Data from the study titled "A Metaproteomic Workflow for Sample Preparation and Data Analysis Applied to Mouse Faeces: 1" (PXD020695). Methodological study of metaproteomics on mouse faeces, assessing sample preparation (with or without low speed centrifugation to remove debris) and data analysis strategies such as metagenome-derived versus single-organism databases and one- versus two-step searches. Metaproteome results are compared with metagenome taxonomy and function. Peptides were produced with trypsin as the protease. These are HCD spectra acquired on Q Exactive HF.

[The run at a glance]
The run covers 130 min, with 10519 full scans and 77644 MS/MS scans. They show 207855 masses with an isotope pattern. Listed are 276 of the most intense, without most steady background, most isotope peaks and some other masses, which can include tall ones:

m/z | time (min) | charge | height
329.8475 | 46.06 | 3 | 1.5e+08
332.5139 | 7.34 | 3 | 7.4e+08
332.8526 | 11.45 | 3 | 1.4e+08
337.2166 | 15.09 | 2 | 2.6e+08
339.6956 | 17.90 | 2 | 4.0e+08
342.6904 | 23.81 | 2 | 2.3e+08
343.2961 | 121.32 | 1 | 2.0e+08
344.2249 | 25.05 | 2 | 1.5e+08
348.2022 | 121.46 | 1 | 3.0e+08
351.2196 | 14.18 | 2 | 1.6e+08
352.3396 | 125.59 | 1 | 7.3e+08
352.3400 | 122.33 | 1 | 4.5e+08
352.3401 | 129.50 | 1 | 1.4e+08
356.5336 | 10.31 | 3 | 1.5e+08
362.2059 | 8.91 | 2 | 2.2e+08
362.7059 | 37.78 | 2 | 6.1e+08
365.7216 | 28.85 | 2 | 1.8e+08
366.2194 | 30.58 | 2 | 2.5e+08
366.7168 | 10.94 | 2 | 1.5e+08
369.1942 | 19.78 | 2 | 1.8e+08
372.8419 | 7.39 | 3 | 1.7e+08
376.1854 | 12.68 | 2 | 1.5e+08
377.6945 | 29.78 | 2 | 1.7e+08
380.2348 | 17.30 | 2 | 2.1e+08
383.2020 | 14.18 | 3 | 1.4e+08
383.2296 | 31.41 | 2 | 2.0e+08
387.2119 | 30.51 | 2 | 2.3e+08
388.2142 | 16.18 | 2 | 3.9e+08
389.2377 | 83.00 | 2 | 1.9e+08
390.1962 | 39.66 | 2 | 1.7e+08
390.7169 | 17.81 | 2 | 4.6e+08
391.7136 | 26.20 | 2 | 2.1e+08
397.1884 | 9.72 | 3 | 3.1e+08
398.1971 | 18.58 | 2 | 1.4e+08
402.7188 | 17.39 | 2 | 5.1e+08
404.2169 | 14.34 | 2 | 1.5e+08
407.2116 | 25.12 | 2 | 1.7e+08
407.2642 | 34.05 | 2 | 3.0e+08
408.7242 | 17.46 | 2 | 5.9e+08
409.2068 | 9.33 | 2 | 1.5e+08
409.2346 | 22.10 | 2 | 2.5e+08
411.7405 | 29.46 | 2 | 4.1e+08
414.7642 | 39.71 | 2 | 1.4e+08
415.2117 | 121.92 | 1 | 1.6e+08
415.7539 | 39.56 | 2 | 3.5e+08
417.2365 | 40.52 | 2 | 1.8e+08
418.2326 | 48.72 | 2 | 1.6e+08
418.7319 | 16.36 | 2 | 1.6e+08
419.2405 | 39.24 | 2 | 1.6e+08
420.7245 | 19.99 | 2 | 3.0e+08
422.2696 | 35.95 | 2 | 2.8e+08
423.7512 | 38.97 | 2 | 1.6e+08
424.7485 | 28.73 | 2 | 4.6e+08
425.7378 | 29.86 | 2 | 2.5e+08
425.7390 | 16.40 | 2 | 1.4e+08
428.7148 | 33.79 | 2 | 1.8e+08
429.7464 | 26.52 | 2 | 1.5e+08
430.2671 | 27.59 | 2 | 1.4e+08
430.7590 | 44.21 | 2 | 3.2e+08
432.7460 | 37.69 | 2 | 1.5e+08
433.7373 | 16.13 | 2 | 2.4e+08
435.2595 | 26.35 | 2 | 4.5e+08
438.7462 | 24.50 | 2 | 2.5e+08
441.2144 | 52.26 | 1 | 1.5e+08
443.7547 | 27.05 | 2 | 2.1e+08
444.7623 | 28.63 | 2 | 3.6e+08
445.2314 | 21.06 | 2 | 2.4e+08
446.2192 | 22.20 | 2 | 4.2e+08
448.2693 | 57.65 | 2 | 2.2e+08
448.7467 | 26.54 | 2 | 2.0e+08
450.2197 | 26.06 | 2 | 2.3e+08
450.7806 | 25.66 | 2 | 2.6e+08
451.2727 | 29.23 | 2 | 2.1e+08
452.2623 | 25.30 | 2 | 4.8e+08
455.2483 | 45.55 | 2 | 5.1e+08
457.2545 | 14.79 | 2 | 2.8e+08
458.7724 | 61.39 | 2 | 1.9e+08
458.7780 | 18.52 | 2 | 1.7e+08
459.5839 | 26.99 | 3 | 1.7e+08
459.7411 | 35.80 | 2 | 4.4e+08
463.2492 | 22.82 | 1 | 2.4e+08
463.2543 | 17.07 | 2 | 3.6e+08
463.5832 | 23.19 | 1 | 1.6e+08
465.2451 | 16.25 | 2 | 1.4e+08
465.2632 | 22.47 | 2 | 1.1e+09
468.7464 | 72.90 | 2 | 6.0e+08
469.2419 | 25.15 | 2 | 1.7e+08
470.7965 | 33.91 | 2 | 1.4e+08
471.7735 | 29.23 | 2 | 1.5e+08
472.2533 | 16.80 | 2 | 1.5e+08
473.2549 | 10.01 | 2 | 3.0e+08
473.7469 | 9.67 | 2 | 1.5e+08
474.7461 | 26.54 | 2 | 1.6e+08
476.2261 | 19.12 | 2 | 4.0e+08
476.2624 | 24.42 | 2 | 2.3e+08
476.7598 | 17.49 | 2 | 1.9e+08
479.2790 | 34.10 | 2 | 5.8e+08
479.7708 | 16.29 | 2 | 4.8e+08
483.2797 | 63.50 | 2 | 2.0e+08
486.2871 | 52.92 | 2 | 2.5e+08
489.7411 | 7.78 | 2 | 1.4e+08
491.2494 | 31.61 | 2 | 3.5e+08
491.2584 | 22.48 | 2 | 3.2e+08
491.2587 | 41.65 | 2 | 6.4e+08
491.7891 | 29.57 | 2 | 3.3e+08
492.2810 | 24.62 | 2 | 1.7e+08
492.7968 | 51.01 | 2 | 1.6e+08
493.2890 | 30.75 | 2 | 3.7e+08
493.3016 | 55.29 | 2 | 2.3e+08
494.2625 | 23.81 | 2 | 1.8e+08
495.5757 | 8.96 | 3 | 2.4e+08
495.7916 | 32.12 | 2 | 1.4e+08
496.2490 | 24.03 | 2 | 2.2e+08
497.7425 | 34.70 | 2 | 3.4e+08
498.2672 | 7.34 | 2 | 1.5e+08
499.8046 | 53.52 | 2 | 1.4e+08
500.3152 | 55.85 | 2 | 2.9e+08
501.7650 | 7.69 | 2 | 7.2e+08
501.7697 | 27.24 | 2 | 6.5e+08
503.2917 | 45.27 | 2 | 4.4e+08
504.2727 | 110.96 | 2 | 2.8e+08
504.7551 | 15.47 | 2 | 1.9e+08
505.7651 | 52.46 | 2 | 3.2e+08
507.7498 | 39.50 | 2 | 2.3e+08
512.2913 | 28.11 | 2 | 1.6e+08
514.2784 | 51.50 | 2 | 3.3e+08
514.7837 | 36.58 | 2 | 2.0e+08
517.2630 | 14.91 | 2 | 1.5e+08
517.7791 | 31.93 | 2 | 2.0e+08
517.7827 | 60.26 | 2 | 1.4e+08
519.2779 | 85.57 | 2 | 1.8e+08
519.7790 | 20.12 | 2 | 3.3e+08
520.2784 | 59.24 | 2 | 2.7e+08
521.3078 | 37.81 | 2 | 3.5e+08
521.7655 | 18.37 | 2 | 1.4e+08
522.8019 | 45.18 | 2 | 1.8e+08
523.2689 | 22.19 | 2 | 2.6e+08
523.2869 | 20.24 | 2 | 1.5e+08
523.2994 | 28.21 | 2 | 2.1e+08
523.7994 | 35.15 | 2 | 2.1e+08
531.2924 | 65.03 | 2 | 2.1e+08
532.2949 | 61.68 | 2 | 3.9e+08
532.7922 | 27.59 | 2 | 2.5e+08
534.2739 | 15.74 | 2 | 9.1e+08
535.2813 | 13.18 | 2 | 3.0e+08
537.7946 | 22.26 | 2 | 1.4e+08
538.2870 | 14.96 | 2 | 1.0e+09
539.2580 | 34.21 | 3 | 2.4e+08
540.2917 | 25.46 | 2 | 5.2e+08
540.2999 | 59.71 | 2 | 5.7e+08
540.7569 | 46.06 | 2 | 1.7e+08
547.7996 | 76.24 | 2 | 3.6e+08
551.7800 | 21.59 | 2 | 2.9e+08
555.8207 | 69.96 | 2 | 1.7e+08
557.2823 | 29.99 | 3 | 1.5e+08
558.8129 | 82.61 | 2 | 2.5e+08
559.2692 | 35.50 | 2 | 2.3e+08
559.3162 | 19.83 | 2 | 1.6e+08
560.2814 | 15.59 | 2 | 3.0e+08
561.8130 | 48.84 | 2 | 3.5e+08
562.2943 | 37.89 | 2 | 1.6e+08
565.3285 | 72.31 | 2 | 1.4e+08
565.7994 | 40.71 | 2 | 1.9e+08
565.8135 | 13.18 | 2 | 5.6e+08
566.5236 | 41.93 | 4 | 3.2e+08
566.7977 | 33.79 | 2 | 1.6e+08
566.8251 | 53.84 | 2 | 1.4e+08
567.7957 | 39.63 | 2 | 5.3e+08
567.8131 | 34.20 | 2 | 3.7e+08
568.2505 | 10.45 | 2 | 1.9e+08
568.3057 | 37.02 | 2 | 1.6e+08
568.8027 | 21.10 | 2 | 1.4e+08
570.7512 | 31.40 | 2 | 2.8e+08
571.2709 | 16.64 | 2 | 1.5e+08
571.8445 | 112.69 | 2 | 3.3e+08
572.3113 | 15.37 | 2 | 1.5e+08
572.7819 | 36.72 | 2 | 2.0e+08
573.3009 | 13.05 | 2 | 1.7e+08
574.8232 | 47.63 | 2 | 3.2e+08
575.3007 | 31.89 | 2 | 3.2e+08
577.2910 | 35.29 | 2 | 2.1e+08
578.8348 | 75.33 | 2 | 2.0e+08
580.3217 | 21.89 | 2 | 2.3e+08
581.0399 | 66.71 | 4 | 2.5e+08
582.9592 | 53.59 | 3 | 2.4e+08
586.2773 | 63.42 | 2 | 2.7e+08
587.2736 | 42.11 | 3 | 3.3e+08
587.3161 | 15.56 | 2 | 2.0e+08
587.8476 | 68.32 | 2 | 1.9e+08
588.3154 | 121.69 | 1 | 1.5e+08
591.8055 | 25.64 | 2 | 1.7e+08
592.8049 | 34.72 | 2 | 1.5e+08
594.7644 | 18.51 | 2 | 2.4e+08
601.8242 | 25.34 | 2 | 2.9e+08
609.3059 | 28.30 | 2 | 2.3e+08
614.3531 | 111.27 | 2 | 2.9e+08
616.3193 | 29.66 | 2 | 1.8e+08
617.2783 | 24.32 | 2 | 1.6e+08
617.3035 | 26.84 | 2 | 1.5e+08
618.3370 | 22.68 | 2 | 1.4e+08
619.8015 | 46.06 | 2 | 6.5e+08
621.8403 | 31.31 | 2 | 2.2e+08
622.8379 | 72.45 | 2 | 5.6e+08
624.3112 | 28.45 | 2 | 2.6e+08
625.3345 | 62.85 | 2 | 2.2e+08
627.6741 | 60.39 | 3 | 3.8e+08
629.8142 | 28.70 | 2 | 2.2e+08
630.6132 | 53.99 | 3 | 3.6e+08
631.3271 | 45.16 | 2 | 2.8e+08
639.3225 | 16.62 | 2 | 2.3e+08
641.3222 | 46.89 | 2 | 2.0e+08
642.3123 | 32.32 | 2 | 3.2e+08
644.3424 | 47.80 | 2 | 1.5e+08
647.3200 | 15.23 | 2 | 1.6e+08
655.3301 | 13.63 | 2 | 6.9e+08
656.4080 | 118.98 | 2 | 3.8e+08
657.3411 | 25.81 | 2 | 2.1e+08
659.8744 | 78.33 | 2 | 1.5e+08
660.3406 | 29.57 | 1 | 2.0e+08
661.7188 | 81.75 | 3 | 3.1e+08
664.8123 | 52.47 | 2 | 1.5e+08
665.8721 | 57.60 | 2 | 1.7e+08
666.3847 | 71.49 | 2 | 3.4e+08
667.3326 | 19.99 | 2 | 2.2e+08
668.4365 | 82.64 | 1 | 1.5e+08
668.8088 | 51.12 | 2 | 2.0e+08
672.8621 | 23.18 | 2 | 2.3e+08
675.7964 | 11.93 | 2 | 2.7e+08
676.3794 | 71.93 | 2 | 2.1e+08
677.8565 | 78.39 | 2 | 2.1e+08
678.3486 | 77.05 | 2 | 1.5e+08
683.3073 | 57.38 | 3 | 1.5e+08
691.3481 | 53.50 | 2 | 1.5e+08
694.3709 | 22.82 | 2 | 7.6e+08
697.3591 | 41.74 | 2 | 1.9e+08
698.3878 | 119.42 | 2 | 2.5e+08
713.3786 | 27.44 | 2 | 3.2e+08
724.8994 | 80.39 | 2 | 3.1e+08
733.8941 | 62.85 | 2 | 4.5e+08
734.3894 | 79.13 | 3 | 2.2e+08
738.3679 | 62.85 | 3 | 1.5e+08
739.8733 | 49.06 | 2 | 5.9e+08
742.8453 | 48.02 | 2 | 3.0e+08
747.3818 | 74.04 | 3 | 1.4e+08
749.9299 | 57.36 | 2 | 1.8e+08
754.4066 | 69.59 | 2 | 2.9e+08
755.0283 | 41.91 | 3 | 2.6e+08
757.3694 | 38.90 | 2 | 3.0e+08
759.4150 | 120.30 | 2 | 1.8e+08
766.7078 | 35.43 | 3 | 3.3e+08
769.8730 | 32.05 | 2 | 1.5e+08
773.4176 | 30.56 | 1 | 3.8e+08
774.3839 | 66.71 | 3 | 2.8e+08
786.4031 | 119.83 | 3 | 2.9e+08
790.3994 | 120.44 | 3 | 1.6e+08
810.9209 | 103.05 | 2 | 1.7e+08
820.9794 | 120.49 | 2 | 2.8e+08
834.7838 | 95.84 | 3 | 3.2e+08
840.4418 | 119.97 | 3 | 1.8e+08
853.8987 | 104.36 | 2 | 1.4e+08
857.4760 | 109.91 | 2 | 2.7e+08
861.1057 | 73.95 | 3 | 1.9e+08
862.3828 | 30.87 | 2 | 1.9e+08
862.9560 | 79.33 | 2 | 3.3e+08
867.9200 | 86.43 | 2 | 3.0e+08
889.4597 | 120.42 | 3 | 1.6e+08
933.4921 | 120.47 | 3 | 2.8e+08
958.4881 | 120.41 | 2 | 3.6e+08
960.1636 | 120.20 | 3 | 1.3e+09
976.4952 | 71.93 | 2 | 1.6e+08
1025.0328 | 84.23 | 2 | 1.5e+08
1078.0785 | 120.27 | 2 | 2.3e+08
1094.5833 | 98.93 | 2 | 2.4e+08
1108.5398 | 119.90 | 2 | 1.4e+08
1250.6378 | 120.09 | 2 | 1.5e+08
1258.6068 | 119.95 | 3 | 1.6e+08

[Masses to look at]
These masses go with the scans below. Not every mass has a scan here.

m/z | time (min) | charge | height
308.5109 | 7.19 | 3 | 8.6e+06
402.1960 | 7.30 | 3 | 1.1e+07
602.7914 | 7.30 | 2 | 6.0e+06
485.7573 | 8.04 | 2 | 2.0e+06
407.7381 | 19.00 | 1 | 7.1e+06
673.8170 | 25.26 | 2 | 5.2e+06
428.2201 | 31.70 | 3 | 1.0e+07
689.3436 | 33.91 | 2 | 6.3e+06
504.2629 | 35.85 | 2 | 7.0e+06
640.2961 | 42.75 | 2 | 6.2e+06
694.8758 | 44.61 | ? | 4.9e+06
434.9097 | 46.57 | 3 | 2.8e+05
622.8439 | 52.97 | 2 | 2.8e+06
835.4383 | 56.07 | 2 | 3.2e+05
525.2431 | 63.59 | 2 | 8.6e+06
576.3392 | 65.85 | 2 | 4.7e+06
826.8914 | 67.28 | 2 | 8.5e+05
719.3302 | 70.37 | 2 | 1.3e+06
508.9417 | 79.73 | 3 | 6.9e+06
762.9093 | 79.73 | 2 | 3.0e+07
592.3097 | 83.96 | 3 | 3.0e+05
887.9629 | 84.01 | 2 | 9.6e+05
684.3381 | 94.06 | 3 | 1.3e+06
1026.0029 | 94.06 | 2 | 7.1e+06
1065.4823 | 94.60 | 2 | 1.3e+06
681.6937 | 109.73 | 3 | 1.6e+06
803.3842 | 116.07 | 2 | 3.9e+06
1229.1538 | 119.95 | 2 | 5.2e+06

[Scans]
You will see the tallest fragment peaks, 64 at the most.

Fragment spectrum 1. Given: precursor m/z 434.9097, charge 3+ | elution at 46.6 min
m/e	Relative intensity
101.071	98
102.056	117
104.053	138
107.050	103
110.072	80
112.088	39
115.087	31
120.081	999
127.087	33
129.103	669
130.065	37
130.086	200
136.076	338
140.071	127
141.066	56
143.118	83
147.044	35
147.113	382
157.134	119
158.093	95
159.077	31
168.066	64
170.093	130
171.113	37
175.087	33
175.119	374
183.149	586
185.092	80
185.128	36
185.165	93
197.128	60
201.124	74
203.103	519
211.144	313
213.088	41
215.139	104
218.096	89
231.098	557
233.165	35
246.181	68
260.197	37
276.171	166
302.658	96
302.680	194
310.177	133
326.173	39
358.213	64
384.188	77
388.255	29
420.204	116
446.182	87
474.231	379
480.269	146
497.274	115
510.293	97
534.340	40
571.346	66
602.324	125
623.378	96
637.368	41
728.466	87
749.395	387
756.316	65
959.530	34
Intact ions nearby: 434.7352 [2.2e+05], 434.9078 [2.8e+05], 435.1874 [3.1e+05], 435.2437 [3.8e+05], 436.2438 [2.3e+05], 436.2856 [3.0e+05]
Top candidate: TEIPIFKPSDR
Probability correct: 0.90
Matched peaks: {"imm. E": 102.056, "imm. R-NH3": 112.088, "imm. F": 120.081, "y1-NH3": 158.093, "y1": 175.119, "a2": 203.103, "b2-H2O": 213.088, "b2": 231.098, "b3-H2O": 326.173, "y9+++": 358.213, "y4": 474.231, "y8++": 480.269, "y5": 602.324, "y6": 749.395, "y8": 959.530}

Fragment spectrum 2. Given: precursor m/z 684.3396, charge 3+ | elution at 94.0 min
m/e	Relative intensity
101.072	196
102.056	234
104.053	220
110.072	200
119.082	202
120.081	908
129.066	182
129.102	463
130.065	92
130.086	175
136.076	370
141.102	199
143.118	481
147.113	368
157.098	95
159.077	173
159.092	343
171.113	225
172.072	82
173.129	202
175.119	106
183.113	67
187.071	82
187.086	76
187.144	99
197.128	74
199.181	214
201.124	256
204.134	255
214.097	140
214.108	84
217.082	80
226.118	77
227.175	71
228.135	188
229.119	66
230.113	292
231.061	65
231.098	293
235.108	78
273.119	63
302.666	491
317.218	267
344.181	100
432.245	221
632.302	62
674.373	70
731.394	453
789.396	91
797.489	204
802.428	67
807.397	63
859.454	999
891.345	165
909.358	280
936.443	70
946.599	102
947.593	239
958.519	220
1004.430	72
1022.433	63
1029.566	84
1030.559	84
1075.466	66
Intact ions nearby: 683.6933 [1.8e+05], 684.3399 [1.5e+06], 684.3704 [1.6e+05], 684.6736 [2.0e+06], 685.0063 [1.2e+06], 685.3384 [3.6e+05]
Top candidate: TQSAFSDDGLAVGAGLEDLGK
Probability correct: 0.99
Matched peaks: {"imm. Q": 101.072, "imm. E": 102.056, "imm. F": 120.081, "y1-H2O": 129.102, "y1-NH3": 130.086, "y1": 147.113, "y2": 204.134, "int. AVG": 228.135, "b2": 230.113, "y3": 317.218, "y4": 432.245, "y6": 674.373, "y7": 731.394, "y8": 802.428, "y9": 859.454, "b9-H2O": 891.345, "b9": 909.358, "y10": 958.519, "b10-H2O": 1004.430, "b10": 1022.433, "y11": 1029.566, "b11-H2O": 1075.466}

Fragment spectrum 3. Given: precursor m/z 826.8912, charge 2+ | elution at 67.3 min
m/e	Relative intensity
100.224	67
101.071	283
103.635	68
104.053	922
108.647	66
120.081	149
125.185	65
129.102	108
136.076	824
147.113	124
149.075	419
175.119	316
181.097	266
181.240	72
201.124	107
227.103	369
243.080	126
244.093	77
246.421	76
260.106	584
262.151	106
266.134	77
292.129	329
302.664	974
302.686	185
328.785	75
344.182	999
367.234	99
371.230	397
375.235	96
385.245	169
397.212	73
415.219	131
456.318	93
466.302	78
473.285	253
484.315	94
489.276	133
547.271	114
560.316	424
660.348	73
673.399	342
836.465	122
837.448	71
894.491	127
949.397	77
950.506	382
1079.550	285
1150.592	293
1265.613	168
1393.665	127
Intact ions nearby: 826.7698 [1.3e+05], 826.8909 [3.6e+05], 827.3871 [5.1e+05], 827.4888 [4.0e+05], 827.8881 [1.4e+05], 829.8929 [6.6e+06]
Top candidate: MQQDAENYLANLSR
Probability correct: 0.99
Matched peaks: {"imm. Q": 101.071, "imm. M": 104.053, "imm. Y": 136.076, "y1": 175.119, "int. LS": 201.124, "b2-NH3": 243.080, "int. QD": 244.093, "b2": 260.106, "y2": 262.151, "y3": 375.235, "y4": 489.276, "y5": 560.316, "y6": 673.399, "y7": 836.465, "y8": 950.506, "y9": 1079.550, "y10": 1150.592, "y11": 1265.613, "y12": 1393.665}

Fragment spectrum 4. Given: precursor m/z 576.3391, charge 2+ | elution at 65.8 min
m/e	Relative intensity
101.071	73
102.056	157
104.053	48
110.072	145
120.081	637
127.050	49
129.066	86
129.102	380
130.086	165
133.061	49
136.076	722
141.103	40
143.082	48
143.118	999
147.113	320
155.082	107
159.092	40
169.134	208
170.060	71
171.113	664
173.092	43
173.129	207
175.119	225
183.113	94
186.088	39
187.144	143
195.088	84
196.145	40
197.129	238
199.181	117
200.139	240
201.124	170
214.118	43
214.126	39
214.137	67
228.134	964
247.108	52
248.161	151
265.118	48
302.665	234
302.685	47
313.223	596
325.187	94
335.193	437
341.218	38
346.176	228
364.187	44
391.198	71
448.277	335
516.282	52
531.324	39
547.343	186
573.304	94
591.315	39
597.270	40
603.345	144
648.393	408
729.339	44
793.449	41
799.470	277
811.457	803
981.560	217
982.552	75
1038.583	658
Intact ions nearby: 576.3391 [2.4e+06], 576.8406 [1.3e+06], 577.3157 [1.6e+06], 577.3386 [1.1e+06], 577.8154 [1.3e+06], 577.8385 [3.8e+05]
Top candidate: IGGIYTVLSTK
Probability correct: 0.99
Matched peaks: {"y1-H2O": 129.102, "y1-NH3": 130.086, "imm. Y": 136.076, "a2": 143.118, "y1": 147.113, "b2": 171.113, "int. TV-CO": 173.129, "int. TV-H2O": 183.113, "a3": 200.139, "int. TV": 201.124, "b3": 228.134, "int. YT-H2O": 247.108, "y2": 248.161, "int. YT": 265.118, "a4": 313.223, "y3": 335.193, "b4": 341.218, "int. YTV-H2O": 346.176, "int. YTV": 364.187, "int. GGIY": 391.198, "y4": 448.277, "y5": 547.343, "y6": 648.393, "y7-H2O": 793.449, "b8-H2O": 799.470, "y7": 811.457, "y9": 981.560, "y10": 1038.583}

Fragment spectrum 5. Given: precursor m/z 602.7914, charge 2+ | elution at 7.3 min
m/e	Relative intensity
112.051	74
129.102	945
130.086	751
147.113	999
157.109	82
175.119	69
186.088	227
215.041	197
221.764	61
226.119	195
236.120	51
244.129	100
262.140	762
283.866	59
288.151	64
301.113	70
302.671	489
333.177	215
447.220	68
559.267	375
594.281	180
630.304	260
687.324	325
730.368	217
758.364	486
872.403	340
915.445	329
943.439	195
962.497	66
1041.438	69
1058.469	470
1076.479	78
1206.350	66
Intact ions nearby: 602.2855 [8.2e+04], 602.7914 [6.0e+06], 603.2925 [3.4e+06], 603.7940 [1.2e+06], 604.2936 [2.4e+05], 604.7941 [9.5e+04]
Top candidate: RMAAEAGANADK
Probability correct: 0.99
Matched peaks: {"y1-H2O": 129.102, "y1-NH3": 130.086, "y1": 147.113, "int. AN": 186.088, "y2-H2O": 244.129, "y2": 262.140, "b2": 288.151, "int. NAD": 301.113, "y3": 333.177, "y4": 447.220, "b5": 559.267, "parent-NH3++": 594.281, "b6": 630.304, "b7": 687.324, "a8": 730.368, "b8": 758.364, "b9": 872.403, "a10": 915.445, "b10": 943.439, "b11-NH3": 1041.438, "b11": 1058.469}

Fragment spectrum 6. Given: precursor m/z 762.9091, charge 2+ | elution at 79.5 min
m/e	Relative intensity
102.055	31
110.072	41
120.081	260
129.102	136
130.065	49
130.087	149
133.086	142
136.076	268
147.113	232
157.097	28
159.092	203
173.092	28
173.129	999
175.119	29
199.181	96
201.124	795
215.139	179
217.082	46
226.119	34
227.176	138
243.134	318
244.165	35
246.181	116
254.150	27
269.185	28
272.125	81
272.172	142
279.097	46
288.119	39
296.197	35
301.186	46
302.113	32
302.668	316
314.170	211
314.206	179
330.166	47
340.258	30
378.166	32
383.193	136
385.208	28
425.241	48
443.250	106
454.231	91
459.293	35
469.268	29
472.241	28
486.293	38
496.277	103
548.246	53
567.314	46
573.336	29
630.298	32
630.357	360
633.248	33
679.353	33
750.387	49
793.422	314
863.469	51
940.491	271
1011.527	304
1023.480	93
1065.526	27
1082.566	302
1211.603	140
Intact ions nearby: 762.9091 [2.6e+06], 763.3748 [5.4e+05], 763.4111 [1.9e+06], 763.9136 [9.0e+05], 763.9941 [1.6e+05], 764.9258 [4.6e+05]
Top candidate: SIIEAAFYGNNVVK
Probability correct: 0.99
Matched peaks: {"imm. E": 102.055, "imm. F": 120.081, "y1-H2O": 129.102, "y1-NH3": 130.087, "imm. Y": 136.076, "y1": 147.113, "a2": 173.129, "int. II-CO": 199.181, "b2": 201.124, "int. IE-CO": 215.139, "int. II": 227.176, "int. IE": 243.134, "y2": 246.181, "int. EAA": 272.125, "b3-H2O": 296.197, "int. IEA": 314.170, "b3": 314.206, "int. IEAA": 385.208, "b4-H2O": 425.241, "b4": 443.250, "y4": 459.293, "b5-H2O": 496.277, "b6-H2O": 567.314, "y5": 573.336, "y6": 630.357, "y7": 793.422, "y8": 940.491, "y9": 1011.527, "y10": 1082.566, "y11": 1211.603}

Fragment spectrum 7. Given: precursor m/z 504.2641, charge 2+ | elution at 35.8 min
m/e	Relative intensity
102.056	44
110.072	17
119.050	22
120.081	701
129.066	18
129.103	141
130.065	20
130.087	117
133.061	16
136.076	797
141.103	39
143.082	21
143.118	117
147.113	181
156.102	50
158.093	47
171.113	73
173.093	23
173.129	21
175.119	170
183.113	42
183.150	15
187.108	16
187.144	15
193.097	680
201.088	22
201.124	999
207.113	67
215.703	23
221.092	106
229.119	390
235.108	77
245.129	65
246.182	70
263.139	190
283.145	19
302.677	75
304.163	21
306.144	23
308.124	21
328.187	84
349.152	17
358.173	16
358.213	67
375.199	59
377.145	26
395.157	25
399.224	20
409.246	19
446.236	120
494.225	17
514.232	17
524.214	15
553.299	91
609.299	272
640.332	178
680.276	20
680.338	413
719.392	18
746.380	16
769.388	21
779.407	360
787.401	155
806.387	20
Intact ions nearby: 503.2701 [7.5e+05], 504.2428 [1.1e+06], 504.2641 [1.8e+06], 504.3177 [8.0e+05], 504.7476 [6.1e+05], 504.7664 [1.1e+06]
Top candidate: EVVAYAAER
Probability correct: 0.95
Matched peaks: {"a1": 102.056, "imm. Y": 136.076, "int. AA": 143.082, "int. VA-CO": 143.118, "y1-NH3": 158.093, "int. VA": 171.113, "int. AE-CO": 173.093, "y1": 175.119, "int. AE": 201.088, "a2": 201.124, "int. AY-CO": 207.113, "b2": 229.119, "int. AY": 235.108, "y2": 304.163, "int. AYA": 306.144, "b3": 328.187, "y3-NH3": 358.173, "y3": 375.199, "b4": 399.224, "y4": 446.236, "y5": 609.299, "y6": 680.338, "y7": 779.407}

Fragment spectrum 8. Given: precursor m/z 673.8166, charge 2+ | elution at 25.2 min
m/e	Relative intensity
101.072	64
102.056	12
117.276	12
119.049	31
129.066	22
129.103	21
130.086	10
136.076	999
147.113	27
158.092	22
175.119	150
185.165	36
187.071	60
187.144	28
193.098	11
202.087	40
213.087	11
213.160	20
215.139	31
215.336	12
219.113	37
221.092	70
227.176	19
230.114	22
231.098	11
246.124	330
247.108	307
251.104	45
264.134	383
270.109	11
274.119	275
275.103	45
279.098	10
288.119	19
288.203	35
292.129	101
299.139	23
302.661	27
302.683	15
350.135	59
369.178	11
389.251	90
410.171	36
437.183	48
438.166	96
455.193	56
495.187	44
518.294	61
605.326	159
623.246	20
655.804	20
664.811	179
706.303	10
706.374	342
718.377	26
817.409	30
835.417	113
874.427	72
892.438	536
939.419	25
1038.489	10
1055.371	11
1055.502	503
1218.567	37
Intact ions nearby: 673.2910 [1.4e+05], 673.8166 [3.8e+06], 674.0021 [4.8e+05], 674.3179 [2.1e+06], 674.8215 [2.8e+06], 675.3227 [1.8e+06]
Top candidate: QYYGETSETLR
Probability correct: 0.99
Matched peaks: {"a1": 101.072, "imm. E": 102.056, "imm. Y": 136.076, "y1-NH3": 158.092, "y1": 175.119, "int. GE": 187.071, "int. TL-CO": 187.144, "int. YG-CO": 193.098, "int. ET-H2O": 213.087, "int. TL": 215.139, "int. YG": 221.092, "int. ET": 231.098, "a2": 264.134, "int. GET-H2O": 270.109, "b2-H2O": 274.119, "b2-NH3": 275.103, "int. GET": 288.119, "y2": 288.203, "b2": 292.129, "int. YGE": 350.135, "y3": 389.251, "b3-H2O": 437.183, "b3-NH3": 438.166, "b3": 455.193, "b4-NH3": 495.187, "y4": 518.294, "y5": 605.326, "b5-H2O": 623.246, "parent-H2O++": 664.811, "y6": 706.374, "y7-H2O": 817.409, "y7": 835.417, "y8-H2O": 874.427, "y8": 892.438, "y9": 1055.502, "y10": 1218.567}

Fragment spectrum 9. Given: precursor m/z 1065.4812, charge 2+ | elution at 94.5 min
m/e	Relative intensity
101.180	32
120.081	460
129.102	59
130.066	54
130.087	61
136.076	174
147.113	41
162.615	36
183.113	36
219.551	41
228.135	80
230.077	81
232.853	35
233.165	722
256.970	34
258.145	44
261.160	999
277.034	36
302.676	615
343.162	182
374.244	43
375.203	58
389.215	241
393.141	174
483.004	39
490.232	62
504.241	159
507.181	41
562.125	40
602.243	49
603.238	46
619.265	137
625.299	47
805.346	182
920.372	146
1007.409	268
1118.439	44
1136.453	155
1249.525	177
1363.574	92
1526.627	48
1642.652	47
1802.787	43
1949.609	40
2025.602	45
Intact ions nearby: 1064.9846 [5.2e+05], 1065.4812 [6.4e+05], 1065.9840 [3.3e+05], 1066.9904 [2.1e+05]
Top candidate: LFINDYNLESDWDDNQK at M+1
Probability correct: 0.98
Matched peaks: {"imm. F": 120.081, "y1-H2O": 129.102, "y1-NH3": 130.087, "imm. Y": 136.076, "y1": 147.113, "int. IN": 228.135, "int. ND": 230.077, "a2": 233.165, "y2-NH3": 258.145, "b2": 261.160, "int. IND": 343.162, "b3": 374.244, "int. FIN": 375.203, "y3": 389.215, "int. NDY": 393.141, "int. FIND": 490.232, "y4": 504.241, "int. NDYN": 507.181, "y5-NH3": 602.243, "y5": 619.265, "y6": 805.346, "y7": 920.372, "y8": 1007.409, "y9-H2O": 1118.439, "y9": 1136.453, "y10": 1249.525, "y11": 1363.574, "y12": 1526.627}

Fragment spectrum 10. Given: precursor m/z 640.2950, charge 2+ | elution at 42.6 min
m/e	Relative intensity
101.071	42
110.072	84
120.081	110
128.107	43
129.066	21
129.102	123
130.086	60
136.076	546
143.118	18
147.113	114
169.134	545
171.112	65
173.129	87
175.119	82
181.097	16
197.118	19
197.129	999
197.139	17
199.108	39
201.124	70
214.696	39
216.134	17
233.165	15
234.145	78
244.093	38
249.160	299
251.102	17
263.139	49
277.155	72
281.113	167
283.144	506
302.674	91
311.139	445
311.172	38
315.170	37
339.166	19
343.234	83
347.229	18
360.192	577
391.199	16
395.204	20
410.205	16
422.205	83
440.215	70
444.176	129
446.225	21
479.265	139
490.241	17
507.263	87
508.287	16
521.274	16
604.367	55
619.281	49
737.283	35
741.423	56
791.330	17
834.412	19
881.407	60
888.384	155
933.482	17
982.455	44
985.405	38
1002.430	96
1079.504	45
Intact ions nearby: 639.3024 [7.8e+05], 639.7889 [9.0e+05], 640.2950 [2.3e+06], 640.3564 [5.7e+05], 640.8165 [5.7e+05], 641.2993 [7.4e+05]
Top candidate: YINPGDEWER at M+1
Probability correct: 0.80
Matched peaks: {"imm. Y": 136.076, "y1": 175.119, "a2": 249.160, "b2": 277.155, "b3": 391.199, "y3": 490.241, "y4": 619.281, "y6": 791.330, "y7": 888.384, "y8-NH3": 985.405, "y8": 1002.430}

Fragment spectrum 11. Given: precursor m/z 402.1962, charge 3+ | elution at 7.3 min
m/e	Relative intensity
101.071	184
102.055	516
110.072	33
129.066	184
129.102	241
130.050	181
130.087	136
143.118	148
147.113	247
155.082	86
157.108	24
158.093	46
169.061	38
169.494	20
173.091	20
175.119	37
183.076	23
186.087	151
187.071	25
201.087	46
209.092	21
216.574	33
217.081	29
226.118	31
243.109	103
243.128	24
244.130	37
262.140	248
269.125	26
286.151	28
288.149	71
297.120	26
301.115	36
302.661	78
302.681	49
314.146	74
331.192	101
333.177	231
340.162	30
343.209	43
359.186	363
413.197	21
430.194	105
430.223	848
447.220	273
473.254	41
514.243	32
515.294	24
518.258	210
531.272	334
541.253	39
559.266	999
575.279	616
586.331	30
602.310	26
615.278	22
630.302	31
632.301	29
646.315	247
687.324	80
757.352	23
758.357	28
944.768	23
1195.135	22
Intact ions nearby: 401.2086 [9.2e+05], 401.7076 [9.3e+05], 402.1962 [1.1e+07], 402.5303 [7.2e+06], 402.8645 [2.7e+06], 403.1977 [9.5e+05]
Same neutral mass as scan 5, in a different charge state and at about the same time. Recurring here: scan 5's b5, b6, b7, b8, y1, y2, y3 and y4.
Top candidate: RMAAEAGANADK
Probability correct: 0.99
Matched peaks: {"int. AG-CO": 101.071, "imm. E": 102.055, "int. AG": 129.066, "y1-H2O": 129.102, "y1-NH3": 130.087, "y1": 147.113, "int. AN-CO": 158.093, "int. AE-CO": 173.091, "int. AE-H2O": 183.076, "int. AN": 186.087, "int. AD": 187.071, "int. AE": 201.087, "int. GAN": 243.109, "y2-H2O": 244.130, "y2": 262.140, "b2": 288.149, "int. NAD": 301.115, "int. AGAN": 314.146, "a3": 331.192, "y3": 333.177, "b3": 359.186, "b4-NH3": 413.197, "y4-NH3": 430.194, "b4": 430.223, "y4": 447.220, "y5": 518.258, "a5": 531.272, "b5-H2O": 541.253, "b5": 559.266, "y6": 575.279, "a6": 602.310, "b6": 630.302, "y7": 646.315, "b7": 687.324, "y8-H2O": 757.352, "b8": 758.357}

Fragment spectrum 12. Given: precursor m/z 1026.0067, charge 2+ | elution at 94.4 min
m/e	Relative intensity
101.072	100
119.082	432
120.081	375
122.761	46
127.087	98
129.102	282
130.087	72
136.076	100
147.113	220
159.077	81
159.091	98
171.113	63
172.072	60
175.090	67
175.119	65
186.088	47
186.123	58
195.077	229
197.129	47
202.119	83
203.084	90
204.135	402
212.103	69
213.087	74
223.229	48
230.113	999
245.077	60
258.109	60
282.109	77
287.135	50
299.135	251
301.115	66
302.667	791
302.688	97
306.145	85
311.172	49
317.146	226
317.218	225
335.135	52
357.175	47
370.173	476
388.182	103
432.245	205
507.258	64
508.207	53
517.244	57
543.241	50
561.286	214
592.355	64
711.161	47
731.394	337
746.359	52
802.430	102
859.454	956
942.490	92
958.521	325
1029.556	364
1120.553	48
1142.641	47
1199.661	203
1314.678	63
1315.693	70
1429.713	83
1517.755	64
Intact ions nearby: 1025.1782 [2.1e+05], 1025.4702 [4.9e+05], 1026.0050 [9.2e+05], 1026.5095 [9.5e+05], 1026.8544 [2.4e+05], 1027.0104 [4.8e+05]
The same neutral mass as scan 2, in a different charge state and at about the same time. Recurring here: that scan's y2, y3, y4, y7, y8, y9, y10 and y11.
Top candidate: TQSAFSDDGLAVGAGLEDLGK
Probability correct: 0.99
Matched peaks: {"imm. Q": 101.072, "imm. F": 120.081, "y1-H2O": 129.102, "y1-NH3": 130.087, "y1": 147.113, "int. SA": 159.077, "int. GL": 171.113, "int. GAG": 186.088, "y2-H2O": 186.123, "a2": 202.119, "y2": 204.135, "b2-H2O": 212.103, "b2-NH3": 213.087, "b2": 230.113, "int. ED": 245.077, "int. QSA": 287.135, "b3-H2O": 299.135, "int. SAF": 306.145, "b3": 317.146, "y3": 317.218, "int. DGLA": 357.175, "b4-H2O": 370.173, "b4": 388.182, "y4": 432.245, "b5-H2O": 517.244, "y5": 561.286, "y7": 731.394, "y8": 802.430, "y9": 859.454, "y10": 958.521, "y11": 1029.556, "y12": 1142.641, "y13": 1199.661, "y14": 1314.678, "y15": 1429.713}

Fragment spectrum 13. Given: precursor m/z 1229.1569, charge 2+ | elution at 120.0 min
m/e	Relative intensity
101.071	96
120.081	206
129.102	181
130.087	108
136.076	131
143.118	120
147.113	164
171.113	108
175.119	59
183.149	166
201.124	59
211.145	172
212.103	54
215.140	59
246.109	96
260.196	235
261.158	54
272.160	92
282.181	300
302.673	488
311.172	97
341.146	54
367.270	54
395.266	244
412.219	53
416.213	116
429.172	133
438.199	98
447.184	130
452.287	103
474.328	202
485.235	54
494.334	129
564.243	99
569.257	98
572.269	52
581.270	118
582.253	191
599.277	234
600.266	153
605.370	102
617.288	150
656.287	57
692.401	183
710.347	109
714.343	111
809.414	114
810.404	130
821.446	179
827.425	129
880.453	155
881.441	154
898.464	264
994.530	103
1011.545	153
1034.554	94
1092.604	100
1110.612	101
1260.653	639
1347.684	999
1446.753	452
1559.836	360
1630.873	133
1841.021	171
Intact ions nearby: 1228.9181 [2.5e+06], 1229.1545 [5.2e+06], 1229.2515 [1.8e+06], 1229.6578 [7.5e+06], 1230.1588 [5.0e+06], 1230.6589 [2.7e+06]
Top candidate: GIVGSSN(deam)PLALVSPENVESMTILK at M+1
Probability correct: 0.90
Matched peaks: {"y1-H2O": 129.102, "y1-NH3": 130.087, "a2": 143.118, "y1": 147.113, "b2": 171.113, "int. PL-CO": 183.149, "int. PL": 211.145, "int. TI": 215.140, "y2": 260.196, "int. PLA": 282.181, "int. PEN": 341.146, "int. PLAL": 395.266, "y4": 474.328, "int. PLALV": 494.334, "int. PENVE": 569.257, "y5": 605.370, "int. PENVES": 656.287, "y6": 692.401, "y7": 821.446, "y9": 1034.554, "b12-NH3": 1092.604, "y11": 1260.653, "y12": 1347.684, "y13": 1446.753, "y14": 1559.836, "y15": 1630.873, "y17": 1841.021}

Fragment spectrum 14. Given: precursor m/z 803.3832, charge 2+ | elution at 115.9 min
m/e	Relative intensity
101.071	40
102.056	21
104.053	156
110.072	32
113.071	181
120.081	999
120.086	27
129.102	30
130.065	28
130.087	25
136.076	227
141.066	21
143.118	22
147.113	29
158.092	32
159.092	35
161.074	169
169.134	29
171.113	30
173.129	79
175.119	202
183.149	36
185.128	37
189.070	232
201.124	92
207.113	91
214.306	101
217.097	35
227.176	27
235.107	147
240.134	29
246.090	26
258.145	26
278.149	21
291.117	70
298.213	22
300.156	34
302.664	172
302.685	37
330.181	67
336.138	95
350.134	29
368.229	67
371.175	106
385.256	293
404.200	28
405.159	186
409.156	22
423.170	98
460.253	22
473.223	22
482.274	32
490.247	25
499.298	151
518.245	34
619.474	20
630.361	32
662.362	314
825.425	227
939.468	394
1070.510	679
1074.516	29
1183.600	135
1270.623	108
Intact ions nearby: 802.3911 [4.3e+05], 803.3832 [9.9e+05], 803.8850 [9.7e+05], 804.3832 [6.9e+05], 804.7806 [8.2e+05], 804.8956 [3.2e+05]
Top candidate: GMFSIMNYYNPLR
Probability correct: 0.99
Matched peaks: {"imm. M": 104.053, "imm. F": 120.081, "imm. Y": 136.076, "y1-NH3": 158.092, "a2": 161.074, "int. SI-CO": 173.129, "y1": 175.119, "b2": 189.070, "int. SI": 201.124, "int. FS-CO": 207.113, "int. FS-H2O": 217.097, "int. FS": 235.107, "int. MN": 246.090, "b3": 336.138, "y3-NH3": 368.229, "y3": 385.256, "b4-H2O": 405.159, "int. MNY": 409.156, "b4": 423.170, "y4-NH3": 482.274, "y4": 499.298, "b5-H2O": 518.245, "y5": 662.362, "y6": 825.425, "y7": 939.468, "y8": 1070.510, "y9": 1183.600, "y10": 1270.623}

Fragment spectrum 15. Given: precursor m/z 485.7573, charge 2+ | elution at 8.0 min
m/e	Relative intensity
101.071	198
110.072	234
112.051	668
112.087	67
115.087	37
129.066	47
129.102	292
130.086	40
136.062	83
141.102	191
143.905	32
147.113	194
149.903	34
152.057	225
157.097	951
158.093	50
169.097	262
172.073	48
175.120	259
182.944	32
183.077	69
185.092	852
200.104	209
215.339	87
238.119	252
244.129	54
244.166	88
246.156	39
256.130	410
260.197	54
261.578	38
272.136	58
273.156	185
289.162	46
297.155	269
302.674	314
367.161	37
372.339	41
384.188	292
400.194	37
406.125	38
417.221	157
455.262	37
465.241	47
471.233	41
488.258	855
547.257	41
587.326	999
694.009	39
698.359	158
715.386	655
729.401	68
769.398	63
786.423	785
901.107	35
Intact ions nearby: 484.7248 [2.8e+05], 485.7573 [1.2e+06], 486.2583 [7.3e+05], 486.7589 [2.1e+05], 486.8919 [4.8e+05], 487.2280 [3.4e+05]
Top candidate: SPAQVAQNR
Probability correct: 0.99
Matched peaks: {"imm. Q": 101.071, "imm. R-NH3": 112.087, "int. PA-CO": 141.102, "a2": 157.097, "y1-NH3": 158.093, "int. PA": 169.097, "y1": 175.120, "b2": 185.092, "int. AQ": 200.104, "b3-H2O": 238.119, "b3": 256.130, "y2-NH3": 272.136, "y2": 289.162, "int. PAQ": 297.155, "b4-NH3": 367.161, "b4": 384.188, "y3-NH3": 400.194, "y3": 417.221, "b5-H2O": 465.241, "y4-NH3": 471.233, "y4": 488.258, "y5": 587.326, "y6-NH3": 698.359, "y6": 715.386, "y7-NH3": 769.398, "y7": 786.423}

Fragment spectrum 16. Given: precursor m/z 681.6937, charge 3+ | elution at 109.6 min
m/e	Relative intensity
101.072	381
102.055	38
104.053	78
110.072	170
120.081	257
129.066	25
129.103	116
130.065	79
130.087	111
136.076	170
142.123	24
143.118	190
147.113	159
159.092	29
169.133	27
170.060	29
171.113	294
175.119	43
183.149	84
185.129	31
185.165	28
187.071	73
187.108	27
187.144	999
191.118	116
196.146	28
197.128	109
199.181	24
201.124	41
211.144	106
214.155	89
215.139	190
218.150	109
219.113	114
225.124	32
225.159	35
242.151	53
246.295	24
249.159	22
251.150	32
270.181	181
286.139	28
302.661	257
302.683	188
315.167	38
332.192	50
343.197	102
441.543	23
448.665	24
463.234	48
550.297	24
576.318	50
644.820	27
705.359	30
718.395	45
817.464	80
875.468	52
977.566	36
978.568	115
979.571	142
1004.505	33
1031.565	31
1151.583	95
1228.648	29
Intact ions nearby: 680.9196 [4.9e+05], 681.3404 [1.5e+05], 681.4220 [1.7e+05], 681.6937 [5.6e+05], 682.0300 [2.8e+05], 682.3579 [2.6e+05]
Top candidate: TLQIGELHFEGLELMNAK
Probability correct: 0.99
Matched peaks: {"imm. Q": 101.072, "imm. E": 102.055, "imm. M": 104.053, "imm. H": 110.072, "imm. F": 120.081, "y1-H2O": 129.103, "y1-NH3": 130.087, "int. IG-CO": 143.118, "y1": 147.113, "int. IG": 171.113, "int. GE": 187.071, "a2": 187.144, "b2-H2O": 197.128, "y2-NH3": 201.124, "int. LQ-CO": 214.155, "b2": 215.139, "y2": 218.150, "int. LQ": 242.151, "int. LH": 251.150, "y3-NH3": 315.167, "y3": 332.192, "b3": 343.197, "y4": 463.234, "y5": 576.318, "y11++": 644.820, "y6": 705.359, "y8": 875.468, "y9": 1004.505, "y10": 1151.583}

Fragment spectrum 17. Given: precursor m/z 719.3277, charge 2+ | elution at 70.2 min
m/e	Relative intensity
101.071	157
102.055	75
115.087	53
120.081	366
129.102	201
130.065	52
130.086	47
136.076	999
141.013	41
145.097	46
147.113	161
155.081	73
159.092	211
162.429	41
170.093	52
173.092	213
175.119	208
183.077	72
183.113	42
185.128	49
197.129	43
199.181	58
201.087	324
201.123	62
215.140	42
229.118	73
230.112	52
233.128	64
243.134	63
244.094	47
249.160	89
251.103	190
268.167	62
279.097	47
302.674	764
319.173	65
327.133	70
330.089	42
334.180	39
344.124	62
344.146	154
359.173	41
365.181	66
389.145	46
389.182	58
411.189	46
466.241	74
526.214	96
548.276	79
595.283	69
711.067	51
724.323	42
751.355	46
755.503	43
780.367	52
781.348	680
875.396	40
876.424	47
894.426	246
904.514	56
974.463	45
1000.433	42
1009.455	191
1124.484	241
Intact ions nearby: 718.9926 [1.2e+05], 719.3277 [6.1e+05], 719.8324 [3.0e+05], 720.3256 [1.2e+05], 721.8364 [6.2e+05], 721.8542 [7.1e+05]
Top candidate: EALDDLGEEFSGR
Probability correct: 0.99
Matched peaks: {"a1": 102.055, "imm. F": 120.081, "a2": 173.092, "y1": 175.119, "b2-H2O": 183.077, "b2": 201.087, "y3": 319.173, "int. LDD": 344.146, "b4-H2O": 411.189, "y4": 466.241, "b5-H2O": 526.214, "y5": 595.283, "y6": 724.323, "y7": 781.348, "y8-H2O": 876.424, "y8": 894.426, "y9": 1009.455, "y10": 1124.484}

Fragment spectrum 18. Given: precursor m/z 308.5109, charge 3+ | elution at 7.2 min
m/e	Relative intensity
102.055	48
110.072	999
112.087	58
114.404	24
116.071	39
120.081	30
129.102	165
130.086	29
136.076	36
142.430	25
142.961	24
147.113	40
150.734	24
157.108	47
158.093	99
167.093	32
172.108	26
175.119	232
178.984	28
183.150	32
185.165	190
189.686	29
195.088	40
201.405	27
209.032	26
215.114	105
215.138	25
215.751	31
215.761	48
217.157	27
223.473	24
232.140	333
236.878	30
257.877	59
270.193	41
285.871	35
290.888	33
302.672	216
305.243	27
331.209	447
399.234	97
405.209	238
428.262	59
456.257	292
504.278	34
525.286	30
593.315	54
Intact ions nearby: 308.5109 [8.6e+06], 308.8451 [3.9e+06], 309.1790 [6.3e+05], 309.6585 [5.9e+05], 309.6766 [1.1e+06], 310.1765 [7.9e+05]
Top candidate: RLEGHVGR
Probability correct: 0.99
Matched peaks: {"imm. E": 102.055, "imm. H": 110.072, "imm. R-NH3": 112.087, "y1-H2O": 157.108, "y1-NH3": 158.093, "int. GH-CO": 167.093, "y1": 175.119, "int. GH": 195.088, "y2-NH3": 215.114, "y2": 232.140, "b2": 270.193, "y3": 331.209, "b3": 399.234, "a4": 428.262, "b4": 456.257, "y5": 525.286, "b5": 593.315}

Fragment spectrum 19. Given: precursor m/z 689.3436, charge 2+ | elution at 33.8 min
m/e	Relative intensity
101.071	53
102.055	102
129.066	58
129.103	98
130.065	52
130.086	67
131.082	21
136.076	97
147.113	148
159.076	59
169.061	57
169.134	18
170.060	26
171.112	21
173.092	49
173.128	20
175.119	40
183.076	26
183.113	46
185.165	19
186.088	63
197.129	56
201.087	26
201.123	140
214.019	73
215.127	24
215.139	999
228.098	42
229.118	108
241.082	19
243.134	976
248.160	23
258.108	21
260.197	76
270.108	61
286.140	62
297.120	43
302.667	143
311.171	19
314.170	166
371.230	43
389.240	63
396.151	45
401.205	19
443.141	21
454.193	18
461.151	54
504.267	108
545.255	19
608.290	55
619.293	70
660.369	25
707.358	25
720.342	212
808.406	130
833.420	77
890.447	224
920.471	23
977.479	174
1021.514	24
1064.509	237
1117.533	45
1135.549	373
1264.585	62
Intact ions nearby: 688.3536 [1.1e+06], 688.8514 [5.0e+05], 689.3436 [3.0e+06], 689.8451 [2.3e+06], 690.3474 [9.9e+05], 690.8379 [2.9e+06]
Top candidate: no confident match

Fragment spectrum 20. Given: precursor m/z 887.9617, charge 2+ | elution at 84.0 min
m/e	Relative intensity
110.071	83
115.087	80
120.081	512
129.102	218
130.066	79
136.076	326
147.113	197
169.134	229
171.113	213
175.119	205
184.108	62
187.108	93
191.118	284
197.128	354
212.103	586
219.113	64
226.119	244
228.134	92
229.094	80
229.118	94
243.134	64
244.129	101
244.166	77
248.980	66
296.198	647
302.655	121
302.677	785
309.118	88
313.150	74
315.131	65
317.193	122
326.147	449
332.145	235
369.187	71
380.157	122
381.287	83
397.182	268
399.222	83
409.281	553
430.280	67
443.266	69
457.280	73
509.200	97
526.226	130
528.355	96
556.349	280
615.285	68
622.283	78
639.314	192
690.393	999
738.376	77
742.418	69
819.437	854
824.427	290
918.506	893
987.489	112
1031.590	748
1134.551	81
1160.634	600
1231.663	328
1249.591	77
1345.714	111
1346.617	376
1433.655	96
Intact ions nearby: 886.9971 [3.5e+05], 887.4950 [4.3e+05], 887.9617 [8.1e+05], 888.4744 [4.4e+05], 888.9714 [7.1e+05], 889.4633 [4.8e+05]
Top candidate: AFPNNAELVEPYIAAR
Probability correct: 0.99
Matched peaks: {"imm. F": 120.081, "imm. Y": 136.076, "y1": 175.119, "int. PN-CO": 184.108, "a2": 191.118, "int. PN": 212.103, "b2": 219.113, "int. NN": 229.094, "int. VE": 229.118, "int. EL": 243.134, "int. NAE": 315.131, "y3": 317.193, "int. PNN": 326.147, "int. PNNA": 397.182, "y4": 430.280, "int. PNNAE": 526.226, "b6": 615.285, "int. PNNAEL": 639.314, "y6": 690.393, "y7": 819.437, "y8": 918.506, "y9": 1031.590, "y10": 1160.634, "y11": 1231.663, "y12": 1345.714}

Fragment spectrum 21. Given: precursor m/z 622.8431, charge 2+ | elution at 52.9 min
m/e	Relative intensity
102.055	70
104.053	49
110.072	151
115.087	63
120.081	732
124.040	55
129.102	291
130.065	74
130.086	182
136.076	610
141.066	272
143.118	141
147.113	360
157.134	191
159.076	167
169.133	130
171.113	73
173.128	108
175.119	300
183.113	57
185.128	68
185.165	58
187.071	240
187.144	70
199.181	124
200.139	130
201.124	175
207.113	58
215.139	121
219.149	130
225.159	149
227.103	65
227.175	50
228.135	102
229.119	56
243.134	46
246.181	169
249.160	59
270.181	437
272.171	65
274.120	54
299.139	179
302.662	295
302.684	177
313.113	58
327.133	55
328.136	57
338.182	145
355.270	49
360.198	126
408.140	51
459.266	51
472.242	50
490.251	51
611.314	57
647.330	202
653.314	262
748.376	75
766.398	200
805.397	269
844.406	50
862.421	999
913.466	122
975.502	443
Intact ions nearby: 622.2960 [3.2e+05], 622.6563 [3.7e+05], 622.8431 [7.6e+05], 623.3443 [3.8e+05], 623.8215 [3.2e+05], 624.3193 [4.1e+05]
Top candidate: VGILGGTGMVGQR
Probability correct: 0.98
Matched peaks: {"imm. M": 104.053, "a2": 129.102, "y1": 175.119, "int. LGG": 228.135, "b3": 270.181, "y3": 360.198, "y4": 459.266, "y6": 647.330, "y7": 748.376, "y8": 805.397, "y9-H2O": 844.406, "y9": 862.421, "y10": 975.502}

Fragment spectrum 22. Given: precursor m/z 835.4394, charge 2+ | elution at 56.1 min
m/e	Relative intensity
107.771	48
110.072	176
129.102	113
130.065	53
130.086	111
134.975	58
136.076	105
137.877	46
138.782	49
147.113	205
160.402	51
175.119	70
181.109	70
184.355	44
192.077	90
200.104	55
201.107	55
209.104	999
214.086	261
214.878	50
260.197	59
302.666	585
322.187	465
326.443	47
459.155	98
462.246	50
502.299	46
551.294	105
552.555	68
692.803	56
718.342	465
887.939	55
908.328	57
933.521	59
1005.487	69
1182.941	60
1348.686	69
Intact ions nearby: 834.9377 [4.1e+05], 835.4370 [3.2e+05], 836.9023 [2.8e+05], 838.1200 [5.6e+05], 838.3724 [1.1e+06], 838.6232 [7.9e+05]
Top candidate: AHLTGAISTVPMDDIK at M+1
Probability correct: 0.90
Matched peaks: {"imm. H": 110.072, "y1-H2O": 129.102, "y1-NH3": 130.086, "y1": 147.113, "a2": 181.109, "b2": 209.104, "y2": 260.197, "b3": 322.187, "int. PMDD": 459.155, "b5-H2O": 462.246, "b6": 551.294, "y6": 718.342, "b10-H2O": 933.521, "y9": 1005.487}

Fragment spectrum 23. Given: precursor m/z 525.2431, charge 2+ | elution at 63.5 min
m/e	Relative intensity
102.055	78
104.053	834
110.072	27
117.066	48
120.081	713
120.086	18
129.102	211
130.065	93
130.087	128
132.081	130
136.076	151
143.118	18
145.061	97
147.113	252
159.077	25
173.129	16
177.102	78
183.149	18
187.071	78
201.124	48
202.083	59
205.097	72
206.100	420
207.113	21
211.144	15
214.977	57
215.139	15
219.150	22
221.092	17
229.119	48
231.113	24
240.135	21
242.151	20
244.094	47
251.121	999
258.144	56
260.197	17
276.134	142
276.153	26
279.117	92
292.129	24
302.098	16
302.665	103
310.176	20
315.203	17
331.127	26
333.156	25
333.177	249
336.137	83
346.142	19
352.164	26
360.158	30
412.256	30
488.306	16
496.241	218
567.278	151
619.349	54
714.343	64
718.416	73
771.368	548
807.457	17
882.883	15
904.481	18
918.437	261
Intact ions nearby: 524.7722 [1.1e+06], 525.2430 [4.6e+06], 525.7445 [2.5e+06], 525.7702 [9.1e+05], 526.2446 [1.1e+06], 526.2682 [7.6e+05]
Top candidate: MFGFAYGEK
Probability correct: 0.99
Matched peaks: {"imm. E": 102.055, "imm. M": 104.053, "imm. F": 120.081, "y1-H2O": 129.102, "y1-NH3": 130.087, "imm. Y": 136.076, "y1": 147.113, "int. GE-CO": 159.077, "int. FG-CO": 177.102, "int. GE": 187.071, "int. FG": 205.097, "int. YG": 221.092, "a2": 251.121, "y2-H2O": 258.144, "int. GFA": 276.134, "y2": 276.153, "b2": 279.117, "int. AYG": 292.129, "y3": 333.177, "b3": 336.137, "int. FGF": 352.164, "y4": 496.241, "y5": 567.278, "y6": 714.343, "y7": 771.368, "y8": 918.437}

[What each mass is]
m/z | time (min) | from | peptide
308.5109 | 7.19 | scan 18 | RLEGHVGR
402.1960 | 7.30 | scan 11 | RMAAEAGANADK
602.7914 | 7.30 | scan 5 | RMAAEAGANADK
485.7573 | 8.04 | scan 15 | SPAQVAQNR
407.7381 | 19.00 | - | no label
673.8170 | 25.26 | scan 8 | QYYGETSETLR
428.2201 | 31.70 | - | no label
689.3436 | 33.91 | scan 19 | no label
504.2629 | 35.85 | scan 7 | EVVAYAAER
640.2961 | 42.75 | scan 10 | YINPGDEWER at M+1 (uncertain)
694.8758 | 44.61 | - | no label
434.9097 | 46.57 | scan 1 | TEIPIFKPSDR
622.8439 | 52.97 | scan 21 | VGILGGTGMVGQR
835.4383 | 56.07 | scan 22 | AHLTGAISTVPMDDIK at M+1
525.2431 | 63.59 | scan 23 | MFGFAYGEK
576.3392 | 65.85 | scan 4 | IGGIYTVLSTK
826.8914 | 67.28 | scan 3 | MQQDAENYLANLSR
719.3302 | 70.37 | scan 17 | EALDDLGEEFSGR
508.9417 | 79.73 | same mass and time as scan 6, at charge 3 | SIIEAAFYGNNVVK
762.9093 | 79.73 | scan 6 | SIIEAAFYGNNVVK
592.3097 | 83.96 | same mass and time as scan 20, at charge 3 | AFPNNAELVEPYIAAR
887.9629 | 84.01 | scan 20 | AFPNNAELVEPYIAAR
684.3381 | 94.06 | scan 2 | TQSAFSDDGLAVGAGLEDLGK
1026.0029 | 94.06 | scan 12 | TQSAFSDDGLAVGAGLEDLGK
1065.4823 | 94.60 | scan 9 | LFINDYNLESDWDDNQK at M+1
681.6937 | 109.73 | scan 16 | TLQIGELHFEGLELMNAK
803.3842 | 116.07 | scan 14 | GMFSIMNYYNPLR
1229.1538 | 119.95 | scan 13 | GIVGSSN(deam)PLALVSPENVESMTILK at M+1